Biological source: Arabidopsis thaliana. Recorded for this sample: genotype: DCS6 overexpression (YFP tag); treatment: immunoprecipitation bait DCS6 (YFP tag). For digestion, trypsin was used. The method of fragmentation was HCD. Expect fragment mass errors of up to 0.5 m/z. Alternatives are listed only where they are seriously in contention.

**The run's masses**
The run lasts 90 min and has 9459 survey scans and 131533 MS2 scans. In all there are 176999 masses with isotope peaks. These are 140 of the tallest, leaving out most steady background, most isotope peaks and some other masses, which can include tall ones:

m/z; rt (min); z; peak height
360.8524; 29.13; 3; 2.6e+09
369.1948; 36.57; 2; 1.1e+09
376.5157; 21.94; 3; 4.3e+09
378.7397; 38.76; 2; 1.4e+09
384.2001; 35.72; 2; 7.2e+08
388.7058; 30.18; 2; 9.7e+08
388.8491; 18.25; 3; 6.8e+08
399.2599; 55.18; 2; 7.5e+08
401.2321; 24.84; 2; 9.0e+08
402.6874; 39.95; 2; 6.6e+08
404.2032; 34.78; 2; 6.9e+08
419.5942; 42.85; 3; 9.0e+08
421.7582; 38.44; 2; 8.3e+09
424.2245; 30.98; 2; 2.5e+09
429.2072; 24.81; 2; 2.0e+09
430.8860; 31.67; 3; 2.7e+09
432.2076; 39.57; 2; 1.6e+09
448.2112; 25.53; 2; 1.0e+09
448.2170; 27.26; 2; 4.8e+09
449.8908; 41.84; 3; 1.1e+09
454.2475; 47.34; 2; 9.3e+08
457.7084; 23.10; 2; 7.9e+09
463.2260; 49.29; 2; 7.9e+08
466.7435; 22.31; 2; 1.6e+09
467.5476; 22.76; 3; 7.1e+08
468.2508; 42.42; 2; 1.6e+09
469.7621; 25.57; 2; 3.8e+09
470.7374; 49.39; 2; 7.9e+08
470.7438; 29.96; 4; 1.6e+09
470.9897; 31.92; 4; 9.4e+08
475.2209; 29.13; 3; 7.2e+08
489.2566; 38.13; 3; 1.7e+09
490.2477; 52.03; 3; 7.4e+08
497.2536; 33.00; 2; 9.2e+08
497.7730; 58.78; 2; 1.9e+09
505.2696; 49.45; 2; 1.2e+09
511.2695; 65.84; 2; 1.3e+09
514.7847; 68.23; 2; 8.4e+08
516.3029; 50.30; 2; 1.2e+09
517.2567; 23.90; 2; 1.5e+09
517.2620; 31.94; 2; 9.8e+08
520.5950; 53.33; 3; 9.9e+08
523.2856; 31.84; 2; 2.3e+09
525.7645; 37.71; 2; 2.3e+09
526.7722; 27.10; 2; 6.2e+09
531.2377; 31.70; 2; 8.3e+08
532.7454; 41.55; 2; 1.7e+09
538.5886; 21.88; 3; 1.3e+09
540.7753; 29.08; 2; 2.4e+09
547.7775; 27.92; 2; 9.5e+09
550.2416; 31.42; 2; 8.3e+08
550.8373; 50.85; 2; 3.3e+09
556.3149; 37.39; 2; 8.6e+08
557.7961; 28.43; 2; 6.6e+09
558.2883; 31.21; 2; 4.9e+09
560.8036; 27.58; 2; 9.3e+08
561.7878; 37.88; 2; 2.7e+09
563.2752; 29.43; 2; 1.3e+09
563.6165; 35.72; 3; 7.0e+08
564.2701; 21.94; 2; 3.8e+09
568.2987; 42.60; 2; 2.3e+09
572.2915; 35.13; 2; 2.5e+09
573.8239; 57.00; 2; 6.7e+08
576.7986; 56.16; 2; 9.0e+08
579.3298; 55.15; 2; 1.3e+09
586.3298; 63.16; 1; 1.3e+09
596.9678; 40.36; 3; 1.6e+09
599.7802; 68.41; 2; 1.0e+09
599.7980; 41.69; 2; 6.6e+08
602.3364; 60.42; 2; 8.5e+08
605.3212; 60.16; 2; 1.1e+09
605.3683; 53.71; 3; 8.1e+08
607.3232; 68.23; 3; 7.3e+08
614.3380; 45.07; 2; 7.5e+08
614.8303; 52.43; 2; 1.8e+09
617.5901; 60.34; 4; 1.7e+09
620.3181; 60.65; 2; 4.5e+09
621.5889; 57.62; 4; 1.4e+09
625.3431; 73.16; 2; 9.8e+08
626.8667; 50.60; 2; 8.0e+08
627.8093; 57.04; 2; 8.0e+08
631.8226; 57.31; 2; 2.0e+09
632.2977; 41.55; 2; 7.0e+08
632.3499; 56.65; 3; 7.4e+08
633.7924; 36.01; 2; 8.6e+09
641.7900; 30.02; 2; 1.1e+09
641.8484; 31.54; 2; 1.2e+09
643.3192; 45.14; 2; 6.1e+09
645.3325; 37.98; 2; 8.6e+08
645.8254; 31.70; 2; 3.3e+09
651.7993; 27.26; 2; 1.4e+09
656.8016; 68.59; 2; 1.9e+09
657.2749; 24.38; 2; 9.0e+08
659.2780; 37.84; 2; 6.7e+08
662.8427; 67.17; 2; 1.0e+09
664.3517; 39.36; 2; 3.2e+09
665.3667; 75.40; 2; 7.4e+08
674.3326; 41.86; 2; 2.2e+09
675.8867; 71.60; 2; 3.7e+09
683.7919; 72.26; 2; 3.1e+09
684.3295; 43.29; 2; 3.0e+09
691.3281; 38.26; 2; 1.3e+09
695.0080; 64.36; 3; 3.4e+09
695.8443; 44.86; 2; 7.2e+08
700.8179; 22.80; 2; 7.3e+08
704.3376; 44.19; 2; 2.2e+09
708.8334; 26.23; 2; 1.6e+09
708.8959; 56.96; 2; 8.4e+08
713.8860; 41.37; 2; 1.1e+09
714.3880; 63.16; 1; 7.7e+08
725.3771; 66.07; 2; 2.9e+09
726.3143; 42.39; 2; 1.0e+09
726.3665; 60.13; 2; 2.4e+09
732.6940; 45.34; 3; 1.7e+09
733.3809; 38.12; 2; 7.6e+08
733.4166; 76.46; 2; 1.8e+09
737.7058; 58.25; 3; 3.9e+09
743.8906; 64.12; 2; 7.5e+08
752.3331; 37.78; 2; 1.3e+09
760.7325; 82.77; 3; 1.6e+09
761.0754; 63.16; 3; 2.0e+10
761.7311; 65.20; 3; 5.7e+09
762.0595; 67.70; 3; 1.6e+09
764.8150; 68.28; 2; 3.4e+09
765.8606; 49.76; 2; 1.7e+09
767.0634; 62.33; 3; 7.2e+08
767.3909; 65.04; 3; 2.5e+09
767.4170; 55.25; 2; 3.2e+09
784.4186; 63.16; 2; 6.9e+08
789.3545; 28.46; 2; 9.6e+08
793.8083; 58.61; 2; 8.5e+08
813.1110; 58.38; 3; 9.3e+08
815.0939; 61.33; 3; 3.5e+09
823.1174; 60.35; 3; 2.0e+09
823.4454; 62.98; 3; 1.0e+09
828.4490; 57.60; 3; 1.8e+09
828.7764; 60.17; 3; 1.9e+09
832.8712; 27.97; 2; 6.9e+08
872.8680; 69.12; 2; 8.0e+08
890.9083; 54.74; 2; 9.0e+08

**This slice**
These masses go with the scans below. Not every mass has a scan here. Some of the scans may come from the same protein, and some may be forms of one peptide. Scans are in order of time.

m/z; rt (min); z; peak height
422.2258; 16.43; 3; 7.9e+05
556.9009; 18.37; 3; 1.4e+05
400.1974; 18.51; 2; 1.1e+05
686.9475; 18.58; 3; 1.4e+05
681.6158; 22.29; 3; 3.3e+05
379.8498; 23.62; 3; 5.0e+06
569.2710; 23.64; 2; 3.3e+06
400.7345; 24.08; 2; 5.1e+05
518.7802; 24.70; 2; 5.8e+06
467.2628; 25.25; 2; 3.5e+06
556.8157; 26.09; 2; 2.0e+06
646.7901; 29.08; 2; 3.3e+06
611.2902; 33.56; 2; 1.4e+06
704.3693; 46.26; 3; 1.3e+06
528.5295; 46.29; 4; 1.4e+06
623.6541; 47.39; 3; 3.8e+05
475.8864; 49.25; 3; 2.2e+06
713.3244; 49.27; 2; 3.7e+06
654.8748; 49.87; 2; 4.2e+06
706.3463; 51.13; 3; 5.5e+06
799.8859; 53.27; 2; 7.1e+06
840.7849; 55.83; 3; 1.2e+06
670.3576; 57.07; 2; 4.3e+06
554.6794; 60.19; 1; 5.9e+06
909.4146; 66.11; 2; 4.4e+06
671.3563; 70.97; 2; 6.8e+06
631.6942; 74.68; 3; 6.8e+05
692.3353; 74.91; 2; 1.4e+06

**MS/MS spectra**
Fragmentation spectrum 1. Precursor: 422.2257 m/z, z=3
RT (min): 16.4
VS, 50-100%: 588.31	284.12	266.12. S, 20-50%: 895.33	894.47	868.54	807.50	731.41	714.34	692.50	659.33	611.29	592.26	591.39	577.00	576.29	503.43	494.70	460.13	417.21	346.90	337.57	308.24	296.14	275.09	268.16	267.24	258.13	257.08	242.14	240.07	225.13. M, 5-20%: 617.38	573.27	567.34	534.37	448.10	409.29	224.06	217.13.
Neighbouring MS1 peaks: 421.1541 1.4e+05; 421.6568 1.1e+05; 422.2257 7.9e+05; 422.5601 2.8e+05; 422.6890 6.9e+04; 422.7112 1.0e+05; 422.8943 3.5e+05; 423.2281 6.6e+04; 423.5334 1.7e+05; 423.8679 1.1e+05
What each peak is:
y2	284.12
y4	534.37
y5	591.39
y5++	296.14
y6	692.50
y6++	346.90
y7	807.50
y8	894.47
y8++	448.10
y10++	576.29
b2	242.14
b5	573.27
b7	731.41
y2-H2O	266.12
y10-H2O++	567.34
b7-NH3	714.34
Suggested sequence: LKESDTGLHHK
Reliability: 99%
Not ruled out: none

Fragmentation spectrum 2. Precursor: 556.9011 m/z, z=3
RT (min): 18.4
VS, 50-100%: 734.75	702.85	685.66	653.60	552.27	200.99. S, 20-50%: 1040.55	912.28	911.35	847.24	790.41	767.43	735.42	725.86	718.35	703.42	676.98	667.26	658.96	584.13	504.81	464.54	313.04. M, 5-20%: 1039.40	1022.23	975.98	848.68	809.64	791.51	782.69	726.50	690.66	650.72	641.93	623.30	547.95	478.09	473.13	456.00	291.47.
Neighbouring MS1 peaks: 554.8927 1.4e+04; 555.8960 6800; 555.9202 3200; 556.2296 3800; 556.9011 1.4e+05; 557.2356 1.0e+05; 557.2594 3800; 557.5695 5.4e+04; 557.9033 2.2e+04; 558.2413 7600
What each peak is:
y4	552.27
y5	667.26
y7	911.35
y7++	456.00
y8	1039.40
y9++	584.13
y10++	641.93
y11++	685.66
y12++	734.75
b2	200.99
y7 iso1	912.28
Suggested sequence: AEVSDKQEDDEM(ox)EK
Reliability: 99%
Not ruled out: none

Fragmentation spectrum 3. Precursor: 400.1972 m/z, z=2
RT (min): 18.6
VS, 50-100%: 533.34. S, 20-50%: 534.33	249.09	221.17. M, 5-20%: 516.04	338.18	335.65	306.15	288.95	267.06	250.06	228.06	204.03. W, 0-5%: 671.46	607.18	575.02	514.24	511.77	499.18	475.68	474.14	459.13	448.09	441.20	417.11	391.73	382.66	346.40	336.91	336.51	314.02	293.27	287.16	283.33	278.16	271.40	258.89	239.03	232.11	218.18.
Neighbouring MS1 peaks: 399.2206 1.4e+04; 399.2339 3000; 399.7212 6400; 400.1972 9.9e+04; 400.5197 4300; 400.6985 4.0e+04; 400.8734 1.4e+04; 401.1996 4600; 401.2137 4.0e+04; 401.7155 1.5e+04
What each peak is:
y5	533.34
y6++	335.65
b2	267.06
b2-H2O	249.09
b6-H2O	607.18
y2 or b3-H2O	306.15
y5 iso1	534.33
Suggested sequence: EHGGIMR
Reliability: 98%
Not ruled out: none

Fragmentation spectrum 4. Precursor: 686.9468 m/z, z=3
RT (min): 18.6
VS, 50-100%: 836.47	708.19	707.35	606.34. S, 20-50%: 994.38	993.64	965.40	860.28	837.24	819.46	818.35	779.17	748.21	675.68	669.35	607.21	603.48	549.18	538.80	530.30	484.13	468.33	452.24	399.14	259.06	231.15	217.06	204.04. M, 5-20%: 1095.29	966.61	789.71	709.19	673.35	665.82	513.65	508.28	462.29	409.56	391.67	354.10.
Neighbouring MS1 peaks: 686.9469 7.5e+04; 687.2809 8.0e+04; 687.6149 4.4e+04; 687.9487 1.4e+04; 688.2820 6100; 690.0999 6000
What each peak is:
y2	204.04
y4	462.29
y5	549.18
y6	606.34
y7	707.35
y7++	354.10
y8	836.47
y9	965.40
b8	993.64
y8-H2O	818.35
y8-NH3	819.46
b7-H2O	860.28
b9-H2O++	538.80
b10-H2O++	603.48
y6 iso1	607.21
Suggested sequence: QKEM(ox)SEEDTEETGSEEGK
Reliability: 99%
Not ruled out: none

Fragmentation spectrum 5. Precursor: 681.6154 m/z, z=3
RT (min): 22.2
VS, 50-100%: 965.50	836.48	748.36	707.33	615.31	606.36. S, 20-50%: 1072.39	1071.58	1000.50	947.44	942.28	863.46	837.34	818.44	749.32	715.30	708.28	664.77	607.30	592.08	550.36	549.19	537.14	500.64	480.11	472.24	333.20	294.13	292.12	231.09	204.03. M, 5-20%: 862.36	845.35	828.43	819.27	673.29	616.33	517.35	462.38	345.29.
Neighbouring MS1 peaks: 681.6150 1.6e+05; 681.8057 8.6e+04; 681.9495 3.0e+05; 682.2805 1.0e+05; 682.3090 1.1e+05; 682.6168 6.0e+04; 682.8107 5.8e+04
Against scan 4, the neutral mass is about 15.99 Da lighter. Recurring here: scan 4's y4, y5, y6, y7, y8 and y9.
What each peak is:
y3	333.20
y4	462.38
y5	549.19
y6	606.36
y7	707.33
y8	836.48
y9	965.50
b4	517.35
b7	862.36
y8-H2O	818.44
y9-H2O	947.44
b6-H2O	715.30
b7-NH3	845.35
y6 iso1	607.30
y7 iso1	708.28
y8-H2O iso1	819.27
y8 iso1	837.34
Suggested sequence: QKEMSEEDTEETGSEEGK
Reliability: 99%
Not ruled out: none

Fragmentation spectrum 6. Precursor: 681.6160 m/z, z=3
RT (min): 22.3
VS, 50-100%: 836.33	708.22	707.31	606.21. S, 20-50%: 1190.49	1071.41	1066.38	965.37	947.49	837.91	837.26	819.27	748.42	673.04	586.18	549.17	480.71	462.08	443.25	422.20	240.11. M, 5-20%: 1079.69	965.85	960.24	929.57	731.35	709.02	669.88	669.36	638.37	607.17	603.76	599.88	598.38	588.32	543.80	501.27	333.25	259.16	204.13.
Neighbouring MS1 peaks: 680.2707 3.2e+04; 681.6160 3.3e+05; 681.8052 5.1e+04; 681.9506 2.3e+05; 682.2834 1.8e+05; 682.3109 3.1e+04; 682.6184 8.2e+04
The same precursor as scan 5 and at about the same time. Recurring here: that scan's y3, y4, y5, y6, y7, y8 and y9.
What each peak is:
y2	204.13
y3	333.25
y4	462.08
y5	549.17
y6	606.21
y7	707.31
y8	836.33
y9	965.37
y10	1066.38
b4++	259.16
y8-NH3	819.27
b2-NH3	240.11
b5-H2O	586.18
b8-NH3	960.24
y6 iso1	607.17
y8 iso1	837.26
Suggested sequence: QKEMSEEDTEETGSEEGK
Reliability: 99%
Not ruled out: none

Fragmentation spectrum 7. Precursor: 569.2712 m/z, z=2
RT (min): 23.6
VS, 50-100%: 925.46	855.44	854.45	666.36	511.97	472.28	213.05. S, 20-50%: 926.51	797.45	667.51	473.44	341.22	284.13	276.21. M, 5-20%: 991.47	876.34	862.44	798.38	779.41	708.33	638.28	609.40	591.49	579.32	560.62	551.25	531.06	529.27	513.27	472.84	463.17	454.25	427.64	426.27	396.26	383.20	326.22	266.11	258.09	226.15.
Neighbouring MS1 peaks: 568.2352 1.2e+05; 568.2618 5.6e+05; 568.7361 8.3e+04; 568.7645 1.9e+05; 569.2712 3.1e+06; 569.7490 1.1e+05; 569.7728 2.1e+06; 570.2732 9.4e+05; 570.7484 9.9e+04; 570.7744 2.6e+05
What each peak is:
y2	276.21
y5	609.40
y6	666.36
y7	797.45
y8	854.45
y9	925.46
y10++	511.97
b2	213.05
b3	284.13
b4	341.22
b6	529.27
b9	862.44
b10	991.47
y2-H2O	258.09
y7-H2O	779.41
b3-H2O	266.11
a7	638.28
y4 or b5	472.28
prec-H2O++	560.62
y6 iso1	667.51
y7 iso1	798.38
y8 iso1	855.44
y9 iso1	926.51
Suggested sequence: DPAGMGHPVEK
Reliability: 99%
Not ruled out: none

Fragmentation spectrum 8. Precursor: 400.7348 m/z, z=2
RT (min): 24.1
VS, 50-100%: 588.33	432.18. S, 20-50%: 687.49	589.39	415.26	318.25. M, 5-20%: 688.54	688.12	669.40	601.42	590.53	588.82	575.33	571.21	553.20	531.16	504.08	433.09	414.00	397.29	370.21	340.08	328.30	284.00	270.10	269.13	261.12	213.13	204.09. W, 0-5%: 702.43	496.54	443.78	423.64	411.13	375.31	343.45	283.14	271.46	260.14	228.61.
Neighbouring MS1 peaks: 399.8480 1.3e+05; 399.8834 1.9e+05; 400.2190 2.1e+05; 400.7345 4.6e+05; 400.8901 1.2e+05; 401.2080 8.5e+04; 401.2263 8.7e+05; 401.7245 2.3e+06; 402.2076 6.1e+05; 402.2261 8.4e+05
What each peak is: no ion series assigned
Suggested sequence: not identified

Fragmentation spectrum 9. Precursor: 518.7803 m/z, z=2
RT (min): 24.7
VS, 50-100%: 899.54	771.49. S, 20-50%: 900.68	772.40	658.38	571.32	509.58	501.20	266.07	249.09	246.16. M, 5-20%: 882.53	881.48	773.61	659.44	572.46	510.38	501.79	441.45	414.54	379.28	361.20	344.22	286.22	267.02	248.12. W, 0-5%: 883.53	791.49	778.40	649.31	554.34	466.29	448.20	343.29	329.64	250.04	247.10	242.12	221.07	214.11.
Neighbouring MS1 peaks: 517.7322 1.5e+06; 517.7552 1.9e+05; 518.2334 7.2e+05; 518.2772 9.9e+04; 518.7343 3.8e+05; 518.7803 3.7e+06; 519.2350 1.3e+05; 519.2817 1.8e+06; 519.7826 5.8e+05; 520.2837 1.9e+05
What each peak is: no ion series assigned
Suggested sequence: no peptide assigned

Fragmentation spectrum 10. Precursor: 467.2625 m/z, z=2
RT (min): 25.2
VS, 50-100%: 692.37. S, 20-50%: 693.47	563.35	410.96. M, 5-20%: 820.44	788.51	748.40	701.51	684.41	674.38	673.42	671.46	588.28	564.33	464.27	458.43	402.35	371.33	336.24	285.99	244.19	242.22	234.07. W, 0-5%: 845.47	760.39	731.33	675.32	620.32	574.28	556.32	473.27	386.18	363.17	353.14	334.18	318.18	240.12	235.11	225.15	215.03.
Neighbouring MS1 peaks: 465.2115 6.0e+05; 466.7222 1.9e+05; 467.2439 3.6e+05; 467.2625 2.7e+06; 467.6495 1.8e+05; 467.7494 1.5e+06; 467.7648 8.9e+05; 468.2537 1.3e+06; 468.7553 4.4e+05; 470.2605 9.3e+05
What each peak is:
y3	363.17
y4	464.27
y5	563.35
y6	692.37
y7	820.44
y7++	410.96
b2	242.22
b3	371.33
b2-NH3	225.15
b6-H2O	684.41
prec-H2O++	458.43
y5 iso1	564.33
y6 iso1	693.47
Suggested sequence: LKEVTMGR
Reliability: 99%
Not ruled out: none

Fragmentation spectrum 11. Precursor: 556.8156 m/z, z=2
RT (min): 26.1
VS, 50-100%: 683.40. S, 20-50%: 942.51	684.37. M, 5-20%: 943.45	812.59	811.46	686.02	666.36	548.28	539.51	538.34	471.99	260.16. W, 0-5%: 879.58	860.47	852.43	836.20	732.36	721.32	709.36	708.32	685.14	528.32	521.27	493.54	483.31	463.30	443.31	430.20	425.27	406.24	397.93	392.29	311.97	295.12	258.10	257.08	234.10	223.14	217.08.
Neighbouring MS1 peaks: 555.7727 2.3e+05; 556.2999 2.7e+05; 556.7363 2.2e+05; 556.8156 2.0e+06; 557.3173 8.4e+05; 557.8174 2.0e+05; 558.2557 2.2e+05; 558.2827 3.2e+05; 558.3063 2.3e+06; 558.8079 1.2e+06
What each peak is:
y2	234.10
y6	683.40
y7	811.46
y7++	406.24
y8	942.51
y8++	471.99
y9++	528.32
b8	879.58
y2-NH3	217.08
y6 iso1	684.37
y7 iso1	812.59
y8 iso1	943.45
Suggested sequence: GIMKPRPVSQ
Reliability: 99%
Not ruled out: none

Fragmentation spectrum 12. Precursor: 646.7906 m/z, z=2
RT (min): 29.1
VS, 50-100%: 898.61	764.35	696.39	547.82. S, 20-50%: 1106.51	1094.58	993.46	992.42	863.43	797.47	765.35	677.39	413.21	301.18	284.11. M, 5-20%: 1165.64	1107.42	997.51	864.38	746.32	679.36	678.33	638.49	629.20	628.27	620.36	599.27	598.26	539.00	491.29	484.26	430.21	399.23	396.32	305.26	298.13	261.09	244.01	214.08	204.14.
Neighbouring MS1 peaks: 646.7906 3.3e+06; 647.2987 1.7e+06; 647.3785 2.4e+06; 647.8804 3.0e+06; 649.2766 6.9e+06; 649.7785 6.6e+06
What each peak is:
y2	204.14
y3	305.26
y5	491.29
y6	620.36
y7	677.39
y8	764.35
y9	863.43
y10	992.42
y11	1106.51
b2	301.18
b3	430.21
y8-H2O	746.32
b2-NH3	284.11
b3-NH3	413.21
b5-H2O	598.26
b5-NH3	599.27
y7 iso1	678.33
y8 iso1	765.35
y9 iso1	864.38
y10 iso1	993.46
y11 iso1	1107.42
Suggested sequence: WNEVSGEGETGK
Reliability: 99%
Not ruled out: none

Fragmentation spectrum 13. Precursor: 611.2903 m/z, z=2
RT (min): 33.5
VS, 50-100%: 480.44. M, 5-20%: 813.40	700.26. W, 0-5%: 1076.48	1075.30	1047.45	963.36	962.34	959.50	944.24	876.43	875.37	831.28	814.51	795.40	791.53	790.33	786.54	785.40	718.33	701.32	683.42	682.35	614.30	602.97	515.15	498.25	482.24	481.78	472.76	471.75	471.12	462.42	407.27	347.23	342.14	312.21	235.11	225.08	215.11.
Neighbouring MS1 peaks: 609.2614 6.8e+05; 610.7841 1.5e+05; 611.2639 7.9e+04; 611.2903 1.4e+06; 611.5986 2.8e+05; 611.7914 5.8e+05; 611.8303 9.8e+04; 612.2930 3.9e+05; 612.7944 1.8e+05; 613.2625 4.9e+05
What each peak is:
y3	347.23
y8++	480.44
b8	962.34
b8++	481.78
b5-NH3	614.30
b8 iso1	963.36
Suggested sequence: FDPRDEDSIK
Reliability: 80%
Not ruled out: anything else (confidence 20%)

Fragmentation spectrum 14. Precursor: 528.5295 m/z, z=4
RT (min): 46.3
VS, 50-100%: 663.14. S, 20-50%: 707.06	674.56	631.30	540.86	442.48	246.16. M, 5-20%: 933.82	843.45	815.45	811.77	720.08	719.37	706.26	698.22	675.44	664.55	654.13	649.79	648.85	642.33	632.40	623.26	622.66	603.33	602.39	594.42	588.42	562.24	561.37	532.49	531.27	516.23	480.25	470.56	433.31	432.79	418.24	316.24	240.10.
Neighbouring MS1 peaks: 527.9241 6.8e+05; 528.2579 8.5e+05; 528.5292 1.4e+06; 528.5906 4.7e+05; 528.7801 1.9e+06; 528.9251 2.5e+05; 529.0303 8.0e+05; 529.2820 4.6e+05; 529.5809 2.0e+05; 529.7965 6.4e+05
What each peak is:
y2	246.16
y5	561.37
y6	674.56
y11++	648.85
b4	516.23
b5	631.30
b5++	316.24
b7	815.45
b10++	594.42
b11++	663.14
b12++	719.37
b12+++	480.25
b16++	933.82
b5 iso1	632.40
y6 iso1	675.44
Suggested sequence: RETEDIAKEDHLLSIDVK
Reliability: 90%
Not ruled out: none

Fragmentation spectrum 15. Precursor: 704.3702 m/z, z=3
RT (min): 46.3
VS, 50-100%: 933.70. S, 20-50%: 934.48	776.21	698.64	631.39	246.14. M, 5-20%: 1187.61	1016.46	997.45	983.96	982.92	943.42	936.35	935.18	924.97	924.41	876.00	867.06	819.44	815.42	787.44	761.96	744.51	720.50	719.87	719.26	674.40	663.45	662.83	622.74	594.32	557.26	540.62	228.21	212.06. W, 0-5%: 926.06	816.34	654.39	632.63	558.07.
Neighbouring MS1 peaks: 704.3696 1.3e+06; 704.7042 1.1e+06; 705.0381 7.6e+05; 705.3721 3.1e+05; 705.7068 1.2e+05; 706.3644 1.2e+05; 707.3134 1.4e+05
The same neutral mass as scan 14, in a different charge state and at about the same time. The peaks in common include that scan's b5, b7, b10++, b11++, b12++, b16++, y2 and y6.
What each peak is:
y2	246.14
y6	674.40
y7	787.44
b5	631.39
b6	744.51
b7	815.42
b8	943.42
b10	1187.61
b10++	594.32
b11++	662.83
b12++	719.26
b13++	776.21
b14++	819.44
b15++	876.00
b16++	933.70
b17++	982.92
y2-H2O	228.21
b15-H2O++	867.06
prec-H2O+++	698.64
b7 iso1	816.34
Suggested sequence: RETEDIAKEDHLLSIDVK
Reliability: 99%
Not ruled out: none

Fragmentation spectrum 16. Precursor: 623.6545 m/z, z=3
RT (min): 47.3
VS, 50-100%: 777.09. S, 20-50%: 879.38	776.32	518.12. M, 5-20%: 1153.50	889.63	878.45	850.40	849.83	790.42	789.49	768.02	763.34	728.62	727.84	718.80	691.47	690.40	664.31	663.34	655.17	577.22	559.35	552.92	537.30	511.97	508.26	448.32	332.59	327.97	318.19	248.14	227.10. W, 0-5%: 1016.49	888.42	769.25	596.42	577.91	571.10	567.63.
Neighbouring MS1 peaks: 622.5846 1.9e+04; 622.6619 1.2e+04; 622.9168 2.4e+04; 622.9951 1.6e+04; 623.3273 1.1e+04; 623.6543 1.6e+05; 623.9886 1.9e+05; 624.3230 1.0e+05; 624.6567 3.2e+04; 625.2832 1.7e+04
What each peak is:
y2	248.14
y4	448.32
y6	690.40
y7	789.49
y8	888.42
y9	1016.49
y10	1153.50
y10++	577.22
y12++	663.34
y13++	727.84
y14++	776.32
y14+++	518.12
y15++	850.40
y16++	878.45
b3	318.19
y5-NH3	559.35
y6 iso1	691.47
y7 iso1	790.42
Suggested sequence: LGFPETAHQVVNQAETK
Reliability: 99%
Not ruled out: none

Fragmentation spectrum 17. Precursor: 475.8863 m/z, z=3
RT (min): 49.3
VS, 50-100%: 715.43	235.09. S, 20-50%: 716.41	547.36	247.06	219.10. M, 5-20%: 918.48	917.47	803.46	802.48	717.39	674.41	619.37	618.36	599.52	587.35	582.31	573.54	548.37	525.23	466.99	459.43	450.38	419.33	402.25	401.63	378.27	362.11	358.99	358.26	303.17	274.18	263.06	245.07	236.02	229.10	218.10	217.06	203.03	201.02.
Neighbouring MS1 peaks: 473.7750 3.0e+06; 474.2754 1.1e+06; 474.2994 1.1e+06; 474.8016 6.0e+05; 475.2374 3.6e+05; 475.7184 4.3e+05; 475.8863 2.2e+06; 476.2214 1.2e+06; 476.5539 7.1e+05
What each peak is:
y2	303.17
y4	547.36
y4++	274.18
y5	618.36
y6	715.43
y6++	358.26
y7	802.48
y7++	401.63
y8	917.47
y8++	459.43
y9++	525.23
y10++	582.31
b2	263.06
b3	378.27
b2-H2O	245.07
a2	235.09
y4 iso1	548.37
y5 iso1	619.37
y6 iso1	716.41
y7 iso1	803.46
y8 iso1	918.48
Suggested sequence: DFDMDSPAPFRK
Reliability: 99%
Not ruled out: none

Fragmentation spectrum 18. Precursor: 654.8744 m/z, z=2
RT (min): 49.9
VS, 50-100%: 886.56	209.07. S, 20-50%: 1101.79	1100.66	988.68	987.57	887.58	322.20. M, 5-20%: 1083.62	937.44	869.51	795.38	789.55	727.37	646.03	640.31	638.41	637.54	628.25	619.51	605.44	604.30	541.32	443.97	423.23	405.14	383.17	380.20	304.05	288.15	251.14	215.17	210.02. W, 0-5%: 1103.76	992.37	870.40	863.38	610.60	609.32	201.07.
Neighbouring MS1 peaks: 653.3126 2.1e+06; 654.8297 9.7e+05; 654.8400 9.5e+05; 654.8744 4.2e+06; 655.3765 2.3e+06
What each peak is:
y2	288.15
y6	789.55
y7	886.56
y7++	443.97
y8	987.57
y9	1100.66
y10++	619.51
b2	209.07
b3	322.20
b4	423.23
y7-NH3	869.51
y9-NH3	1083.62
b3-H2O	304.05
b4-H2O	405.14
prec-H2O++	646.03
y7-NH3 iso1	870.40
y7 iso1	887.58
y9 iso1	1101.79
Suggested sequence: AHLTPPLQYIR
Reliability: 99%
Not ruled out: none

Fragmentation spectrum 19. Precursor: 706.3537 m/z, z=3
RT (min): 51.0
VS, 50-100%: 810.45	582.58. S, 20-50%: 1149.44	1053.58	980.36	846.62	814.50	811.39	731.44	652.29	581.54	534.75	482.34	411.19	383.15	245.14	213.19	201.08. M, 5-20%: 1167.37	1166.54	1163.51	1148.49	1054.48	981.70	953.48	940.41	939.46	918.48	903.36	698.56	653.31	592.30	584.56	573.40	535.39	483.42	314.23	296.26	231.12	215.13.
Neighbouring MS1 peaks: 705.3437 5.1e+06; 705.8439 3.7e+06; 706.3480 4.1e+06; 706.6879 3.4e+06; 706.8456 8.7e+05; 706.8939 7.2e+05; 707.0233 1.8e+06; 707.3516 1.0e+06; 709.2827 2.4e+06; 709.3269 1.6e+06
What each peak is:
y3	411.19
y4	482.34
y5	581.54
y6	652.29
y8	810.45
y9	939.46
y10	1053.58
b2	213.19
b3	314.23
b3-H2O	296.26
y8 iso1	811.39
y10 iso1	1054.48
Suggested sequence: VLTLTEEDYNEGTAVAHVR
Reliability: 99%
Not ruled out: none

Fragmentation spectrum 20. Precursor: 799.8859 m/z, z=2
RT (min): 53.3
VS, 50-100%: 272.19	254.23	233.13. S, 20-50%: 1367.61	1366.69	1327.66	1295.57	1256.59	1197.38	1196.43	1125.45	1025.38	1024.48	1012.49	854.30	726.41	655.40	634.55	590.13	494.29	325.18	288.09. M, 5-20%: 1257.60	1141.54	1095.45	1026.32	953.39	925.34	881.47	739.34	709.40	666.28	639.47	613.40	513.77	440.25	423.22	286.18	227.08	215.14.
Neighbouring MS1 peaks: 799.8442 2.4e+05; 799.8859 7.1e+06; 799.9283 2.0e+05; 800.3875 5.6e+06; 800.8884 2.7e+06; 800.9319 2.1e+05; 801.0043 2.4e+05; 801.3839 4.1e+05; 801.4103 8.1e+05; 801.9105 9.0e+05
What each peak is:
y2	233.13
y6	655.40
y7	726.41
y10	1012.49
y11	1141.54
y12	1256.59
y13	1327.66
b3	272.19
b12	1196.43
b13	1295.57
b14	1366.69
y2-H2O	215.14
y3-H2O	286.18
y7-NH3	709.40
b3-H2O	254.23
b4-H2O	325.18
b5-H2O	440.25
b12 iso1	1197.38
y12 iso1	1257.60
b14 iso1	1367.61
Suggested sequence: GLTADENTAAHDVATL
Reliability: 99%
Not ruled out: none

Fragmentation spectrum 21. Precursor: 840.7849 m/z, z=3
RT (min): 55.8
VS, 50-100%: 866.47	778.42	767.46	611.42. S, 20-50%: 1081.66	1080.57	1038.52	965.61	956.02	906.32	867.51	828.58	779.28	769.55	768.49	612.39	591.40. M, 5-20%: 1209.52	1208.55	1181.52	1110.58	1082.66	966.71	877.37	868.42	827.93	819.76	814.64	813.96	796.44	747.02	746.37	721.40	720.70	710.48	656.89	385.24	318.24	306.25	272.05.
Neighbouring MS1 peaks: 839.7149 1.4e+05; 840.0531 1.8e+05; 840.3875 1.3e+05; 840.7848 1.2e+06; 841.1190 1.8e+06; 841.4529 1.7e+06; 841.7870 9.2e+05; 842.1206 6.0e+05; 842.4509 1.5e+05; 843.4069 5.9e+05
What each peak is:
y3	385.24
y5	611.42
y5++	306.25
y6	710.48
y7	767.46
y8	866.47
y9	965.61
y10	1080.57
y11	1208.55
y19++	1038.52
b3	318.24
b7	796.44
b10	1110.58
b11++	591.40
b12++	656.89
b15++	827.93
b16++	877.37
b17++	906.32
y2 or b5++	272.05
b14++ or b7-H2O	778.42
y5 iso1	612.39
y7 iso1	768.49
y8 iso1	867.51
y9 iso1	966.71
Suggested sequence: GIM(ox)KPRPVSQAMQDVVGVPEIPR
Reliability: 99%
Not ruled out: none

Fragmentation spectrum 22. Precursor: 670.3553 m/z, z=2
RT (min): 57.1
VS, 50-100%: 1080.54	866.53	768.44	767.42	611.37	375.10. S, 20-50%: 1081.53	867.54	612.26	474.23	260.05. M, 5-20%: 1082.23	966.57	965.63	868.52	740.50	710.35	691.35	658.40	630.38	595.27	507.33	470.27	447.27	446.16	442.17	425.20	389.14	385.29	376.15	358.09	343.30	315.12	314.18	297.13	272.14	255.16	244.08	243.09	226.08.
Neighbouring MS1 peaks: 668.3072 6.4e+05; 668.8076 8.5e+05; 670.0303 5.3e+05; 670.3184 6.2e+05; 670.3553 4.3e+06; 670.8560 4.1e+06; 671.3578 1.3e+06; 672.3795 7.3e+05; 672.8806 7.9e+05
Compared with scan 21, this peptide measures about 1180.64 Da lighter. The peaks in common include scan 21's y3, y5, y6, y7, y8, y9 and y10.
What each peak is:
y2	272.14
y3	385.29
y5	611.37
y6	710.35
y7	767.42
y8	866.53
y9	965.63
y10	1080.54
b2	260.05
b3	375.10
b4	474.23
b6	630.38
y2-NH3	255.16
b2-NH3	243.09
b3-NH3	358.09
a4	446.16
b3 iso1	376.15
y7 iso1	768.44
y8 iso1	867.54
y9 iso1	966.57
y10 iso1	1081.53
Suggested sequence: MQDVVGVPEIPR
Reliability: 99%
Not ruled out: none

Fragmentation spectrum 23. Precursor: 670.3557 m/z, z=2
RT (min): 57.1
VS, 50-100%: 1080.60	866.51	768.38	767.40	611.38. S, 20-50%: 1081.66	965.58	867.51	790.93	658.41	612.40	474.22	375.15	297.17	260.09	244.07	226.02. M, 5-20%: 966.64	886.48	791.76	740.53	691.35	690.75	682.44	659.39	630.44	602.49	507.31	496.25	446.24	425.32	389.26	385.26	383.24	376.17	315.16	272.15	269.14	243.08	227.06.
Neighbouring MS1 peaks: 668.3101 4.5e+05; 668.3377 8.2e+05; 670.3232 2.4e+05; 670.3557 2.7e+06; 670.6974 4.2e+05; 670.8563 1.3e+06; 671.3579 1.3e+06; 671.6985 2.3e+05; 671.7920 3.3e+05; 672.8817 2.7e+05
Same precursor as scan 22 and at about the same time. Recurring here: scan 22's b6, y2, y3, y5, y7, y8, y9 and y10.
What each peak is:
y2	272.15
y3	385.26
y5	611.38
y7	767.40
y8	866.51
y9	965.58
y10	1080.60
b2	260.09
b3	375.15
b4	474.22
b6	630.44
y4-H2O	496.25
b2-NH3	243.08
a4	446.24
b3 iso1	376.17
y5 iso1	612.40
y7 iso1	768.38
y8 iso1	867.51
y9 iso1	966.64
y10 iso1	1081.66
Suggested sequence: MQDVVGVPEIPR
Reliability: 99%
Not ruled out: none

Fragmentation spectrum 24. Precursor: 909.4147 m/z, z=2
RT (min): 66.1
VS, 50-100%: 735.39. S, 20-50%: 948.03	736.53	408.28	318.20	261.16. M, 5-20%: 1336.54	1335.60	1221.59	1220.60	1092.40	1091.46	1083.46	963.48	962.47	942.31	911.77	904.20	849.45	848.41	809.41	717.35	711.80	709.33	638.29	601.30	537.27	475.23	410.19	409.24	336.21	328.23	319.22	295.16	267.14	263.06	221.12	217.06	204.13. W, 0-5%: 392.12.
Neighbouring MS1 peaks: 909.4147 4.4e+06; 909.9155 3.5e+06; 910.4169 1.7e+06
What each peak is:
y2	204.13
y3	261.16
y4	408.28
y5	537.27
y6	638.29
y7	735.39
y8	848.41
y9	962.47
y10	1091.46
y11	1220.60
y12	1335.60
b3	336.21
b9	1083.46
y7-H2O	717.35
b3-H2O	318.20
b6-H2O	709.33
a8	942.31
y4 iso1	409.24
y7 iso1	736.53
y8 iso1	849.45
y9 iso1	963.48
y10 iso1	1092.40
y11 iso1	1221.59
y12 iso1	1336.54
Suggested sequence: STFFDEENLPTEFGGK
Reliability: 99%
Not ruled out: none

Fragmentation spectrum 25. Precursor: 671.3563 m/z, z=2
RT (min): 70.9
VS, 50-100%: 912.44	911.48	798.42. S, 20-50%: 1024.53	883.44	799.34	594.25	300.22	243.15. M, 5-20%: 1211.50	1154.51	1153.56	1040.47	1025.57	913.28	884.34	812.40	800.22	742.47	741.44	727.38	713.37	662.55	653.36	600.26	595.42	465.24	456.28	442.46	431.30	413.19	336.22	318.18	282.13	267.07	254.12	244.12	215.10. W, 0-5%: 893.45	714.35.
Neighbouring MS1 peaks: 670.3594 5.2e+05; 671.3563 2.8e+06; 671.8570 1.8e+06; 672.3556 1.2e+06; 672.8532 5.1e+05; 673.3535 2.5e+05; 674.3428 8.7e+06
What each peak is:
y4	431.30
b3	336.22
b4	465.24
b5	594.25
b6	741.44
b7	798.42
b8	911.48
b8++	456.28
b9	1024.53
b10	1153.56
y3-H2O	300.22
y4-H2O	413.19
b8-H2O	893.45
a6	713.37
a8	883.44
y3 or b3-H2O	318.18
prec-H2O++	662.55
b5 iso1	595.42
b6 iso1	742.47
b7 iso1	799.34
b8 iso1	912.44
b9 iso1	1025.57
b10 iso1	1154.51
Suggested sequence: VVHEEFGILEGL
Reliability: 99%
Not ruled out: none

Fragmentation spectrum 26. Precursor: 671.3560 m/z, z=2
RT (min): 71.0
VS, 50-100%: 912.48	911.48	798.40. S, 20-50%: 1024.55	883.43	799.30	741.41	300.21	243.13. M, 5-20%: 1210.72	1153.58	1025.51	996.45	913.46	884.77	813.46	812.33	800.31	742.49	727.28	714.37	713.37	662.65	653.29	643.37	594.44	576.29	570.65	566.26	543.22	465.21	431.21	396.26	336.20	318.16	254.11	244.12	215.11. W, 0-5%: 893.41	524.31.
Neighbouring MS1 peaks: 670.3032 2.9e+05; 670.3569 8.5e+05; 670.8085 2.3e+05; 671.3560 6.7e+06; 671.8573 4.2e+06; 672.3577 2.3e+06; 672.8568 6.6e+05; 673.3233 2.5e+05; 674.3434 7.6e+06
The same precursor as scan 25 and at about the same time. The peaks in common include that scan's b4, b5, b6, b7, b8, b9, b10 and y4.
What each peak is:
y4	431.21
b3	336.20
b4	465.21
b5	594.44
b6	741.41
b7	798.40
b8	911.48
b9	1024.55
b10	1153.58
b11	1210.72
y3-H2O	300.21
b5-H2O	576.29
b8-H2O	893.41
a5	566.26
a6	713.37
a8	883.43
y3 or b3-H2O	318.16
b6 iso1	742.49
b7 iso1	799.30
b8 iso1	912.48
b9 iso1	1025.51
Suggested sequence: VVHEEFGILEGL
Reliability: 99%
Not ruled out: none

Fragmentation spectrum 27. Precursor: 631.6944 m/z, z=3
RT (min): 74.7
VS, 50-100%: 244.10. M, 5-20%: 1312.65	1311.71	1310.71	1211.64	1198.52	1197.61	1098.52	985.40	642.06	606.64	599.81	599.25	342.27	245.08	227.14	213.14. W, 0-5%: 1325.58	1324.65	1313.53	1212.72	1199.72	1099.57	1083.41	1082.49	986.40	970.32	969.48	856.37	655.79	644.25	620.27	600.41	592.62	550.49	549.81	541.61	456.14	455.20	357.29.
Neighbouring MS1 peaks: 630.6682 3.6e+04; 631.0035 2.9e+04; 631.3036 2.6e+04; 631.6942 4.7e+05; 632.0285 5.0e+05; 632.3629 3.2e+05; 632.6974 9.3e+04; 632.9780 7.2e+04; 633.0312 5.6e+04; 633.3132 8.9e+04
What each peak is:
y2	244.10
y3	357.29
b2	213.14
b3	342.27
b4	455.20
b9	1082.49
b10	1197.61
b10++	599.25
b11	1310.71
b11++	655.79
y2-NH3	227.14
b10 iso1	1198.52
b11 iso1	1311.71
Suggested sequence: VIEIVREENDLLLLPQ
Reliability: 99%
Not ruled out: none

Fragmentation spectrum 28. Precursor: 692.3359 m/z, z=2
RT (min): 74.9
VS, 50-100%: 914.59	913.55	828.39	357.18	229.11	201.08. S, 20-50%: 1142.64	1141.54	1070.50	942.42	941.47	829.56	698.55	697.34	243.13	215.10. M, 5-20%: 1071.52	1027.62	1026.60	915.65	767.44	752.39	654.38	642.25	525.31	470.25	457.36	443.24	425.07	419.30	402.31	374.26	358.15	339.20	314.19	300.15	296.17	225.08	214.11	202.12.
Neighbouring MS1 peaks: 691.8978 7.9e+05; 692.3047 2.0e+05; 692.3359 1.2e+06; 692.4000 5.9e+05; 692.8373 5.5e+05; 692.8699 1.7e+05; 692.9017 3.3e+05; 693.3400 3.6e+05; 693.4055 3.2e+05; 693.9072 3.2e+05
What each peak is:
y3	419.30
y5	697.34
y6	828.39
y7	941.47
y8	1070.50
y9	1141.54
b2	243.13
b3	314.19
b4	443.24
y3-NH3	402.31
b2-H2O	225.08
b3-H2O	296.17
a2	215.10
y6 iso1	829.56
y7 iso1	942.42
y9 iso1	1142.64
Suggested sequence: ELAEIMYDMIR
Reliability: 99%
Not ruled out: none

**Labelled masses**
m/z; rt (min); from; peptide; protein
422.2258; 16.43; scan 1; LKESDTGLHHK; REC1
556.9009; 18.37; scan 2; AEVSDKQEDDEM(ox)EK; REC1
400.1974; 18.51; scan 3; EHGGIMR; At2g20360
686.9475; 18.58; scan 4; QKEM(ox)SEEDTEETGSEEGK; REC1
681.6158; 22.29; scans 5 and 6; QKEMSEEDTEETGSEEGK; REC1
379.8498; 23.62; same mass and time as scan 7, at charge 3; DPAGMGHPVEK; APS1 (or a close relative)
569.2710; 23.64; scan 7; DPAGMGHPVEK; APS1 (or a close relative)
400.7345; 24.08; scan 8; unassigned; -
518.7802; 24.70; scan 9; unassigned; -
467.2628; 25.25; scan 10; LKEVTMGR; F20D10.340
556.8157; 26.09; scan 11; GIMKPRPVSQ; hypothetical protein (A0A178UX40)
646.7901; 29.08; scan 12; WNEVSGEGETGK; hypothetical protein (A0A178WIZ2)
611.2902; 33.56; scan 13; FDPRDEDSIK (uncertain); At2g20360, if the peptide is right
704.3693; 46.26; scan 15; RETEDIAKEDHLLSIDVK; REC1
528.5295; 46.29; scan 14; RETEDIAKEDHLLSIDVK; REC1
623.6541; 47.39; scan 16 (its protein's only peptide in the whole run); LGFPETAHQVVNQAETK; hypothetical protein (A0A7G2EQV0) (rests on one peptide)
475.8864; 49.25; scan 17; DFDMDSPAPFRK; REC1
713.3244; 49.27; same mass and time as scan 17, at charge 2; DFDMDSPAPFRK; REC1
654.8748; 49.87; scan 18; AHLTPPLQYIR; REC1
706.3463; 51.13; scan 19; VLTLTEEDYNEGTAVAHVR; REC1
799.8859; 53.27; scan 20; GLTADENTAAHDVATL; REC1
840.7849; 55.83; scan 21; GIM(ox)KPRPVSQAMQDVVGVPEIPR; hypothetical protein (A0A178UX40)
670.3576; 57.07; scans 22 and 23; MQDVVGVPEIPR; hypothetical protein (A0A178UX40)
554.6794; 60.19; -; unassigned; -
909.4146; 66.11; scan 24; STFFDEENLPTEFGGK; hypothetical protein (A0A178WIZ2)
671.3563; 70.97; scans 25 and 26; VVHEEFGILEGL; GAPCP1 (or a close relative)
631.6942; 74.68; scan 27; VIEIVREENDLLLLPQ; F20D10.340
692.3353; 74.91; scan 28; ELAEIMYDMIR; At2g20360

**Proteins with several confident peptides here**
- Scans 1, 2, 4, 5, 6, 14, 15, 17, 18, 19 and 20: 8 peptides of Protein REDUCED CHLOROPLAST COVERAGE 1 (REC1, F4HS99). These scans cover residues 91-109, 184-194, 199-216, 435-450, 658-668, 841-852, 1180-1197 and 1421-1434 of its 1797 residues.
- Scans 3 and 28: 2 peptides of NADH dehydrogenase [ubiquinone] 1 alpha subcomplex subunit 9, mitochondrial (At2g20360, Q9SK66). These scans cover residues 173-179 and 292-302 of its 402 residues. Scan 13 may belong here too.
- Scans 10 and 27: 2 peptides of N-acyl-aliphatic-L-amino acid amidohydrolase (F20D10.340, Q9SZM2). These scans cover residues 684-699 and 739-746 of its 753 residues.
- Scans 11, 21, 22 and 23: 3 peptides of hypothetical protein (At4g34290, A0A178UX40). These scans cover residues 67-89 of its 144 residues.
- Scans 12 and 24: 2 peptides of hypothetical protein (AXX17_At1g69590, A0A178WIZ2). These scans cover residues 82-93 and 226-241 of its 296 residues.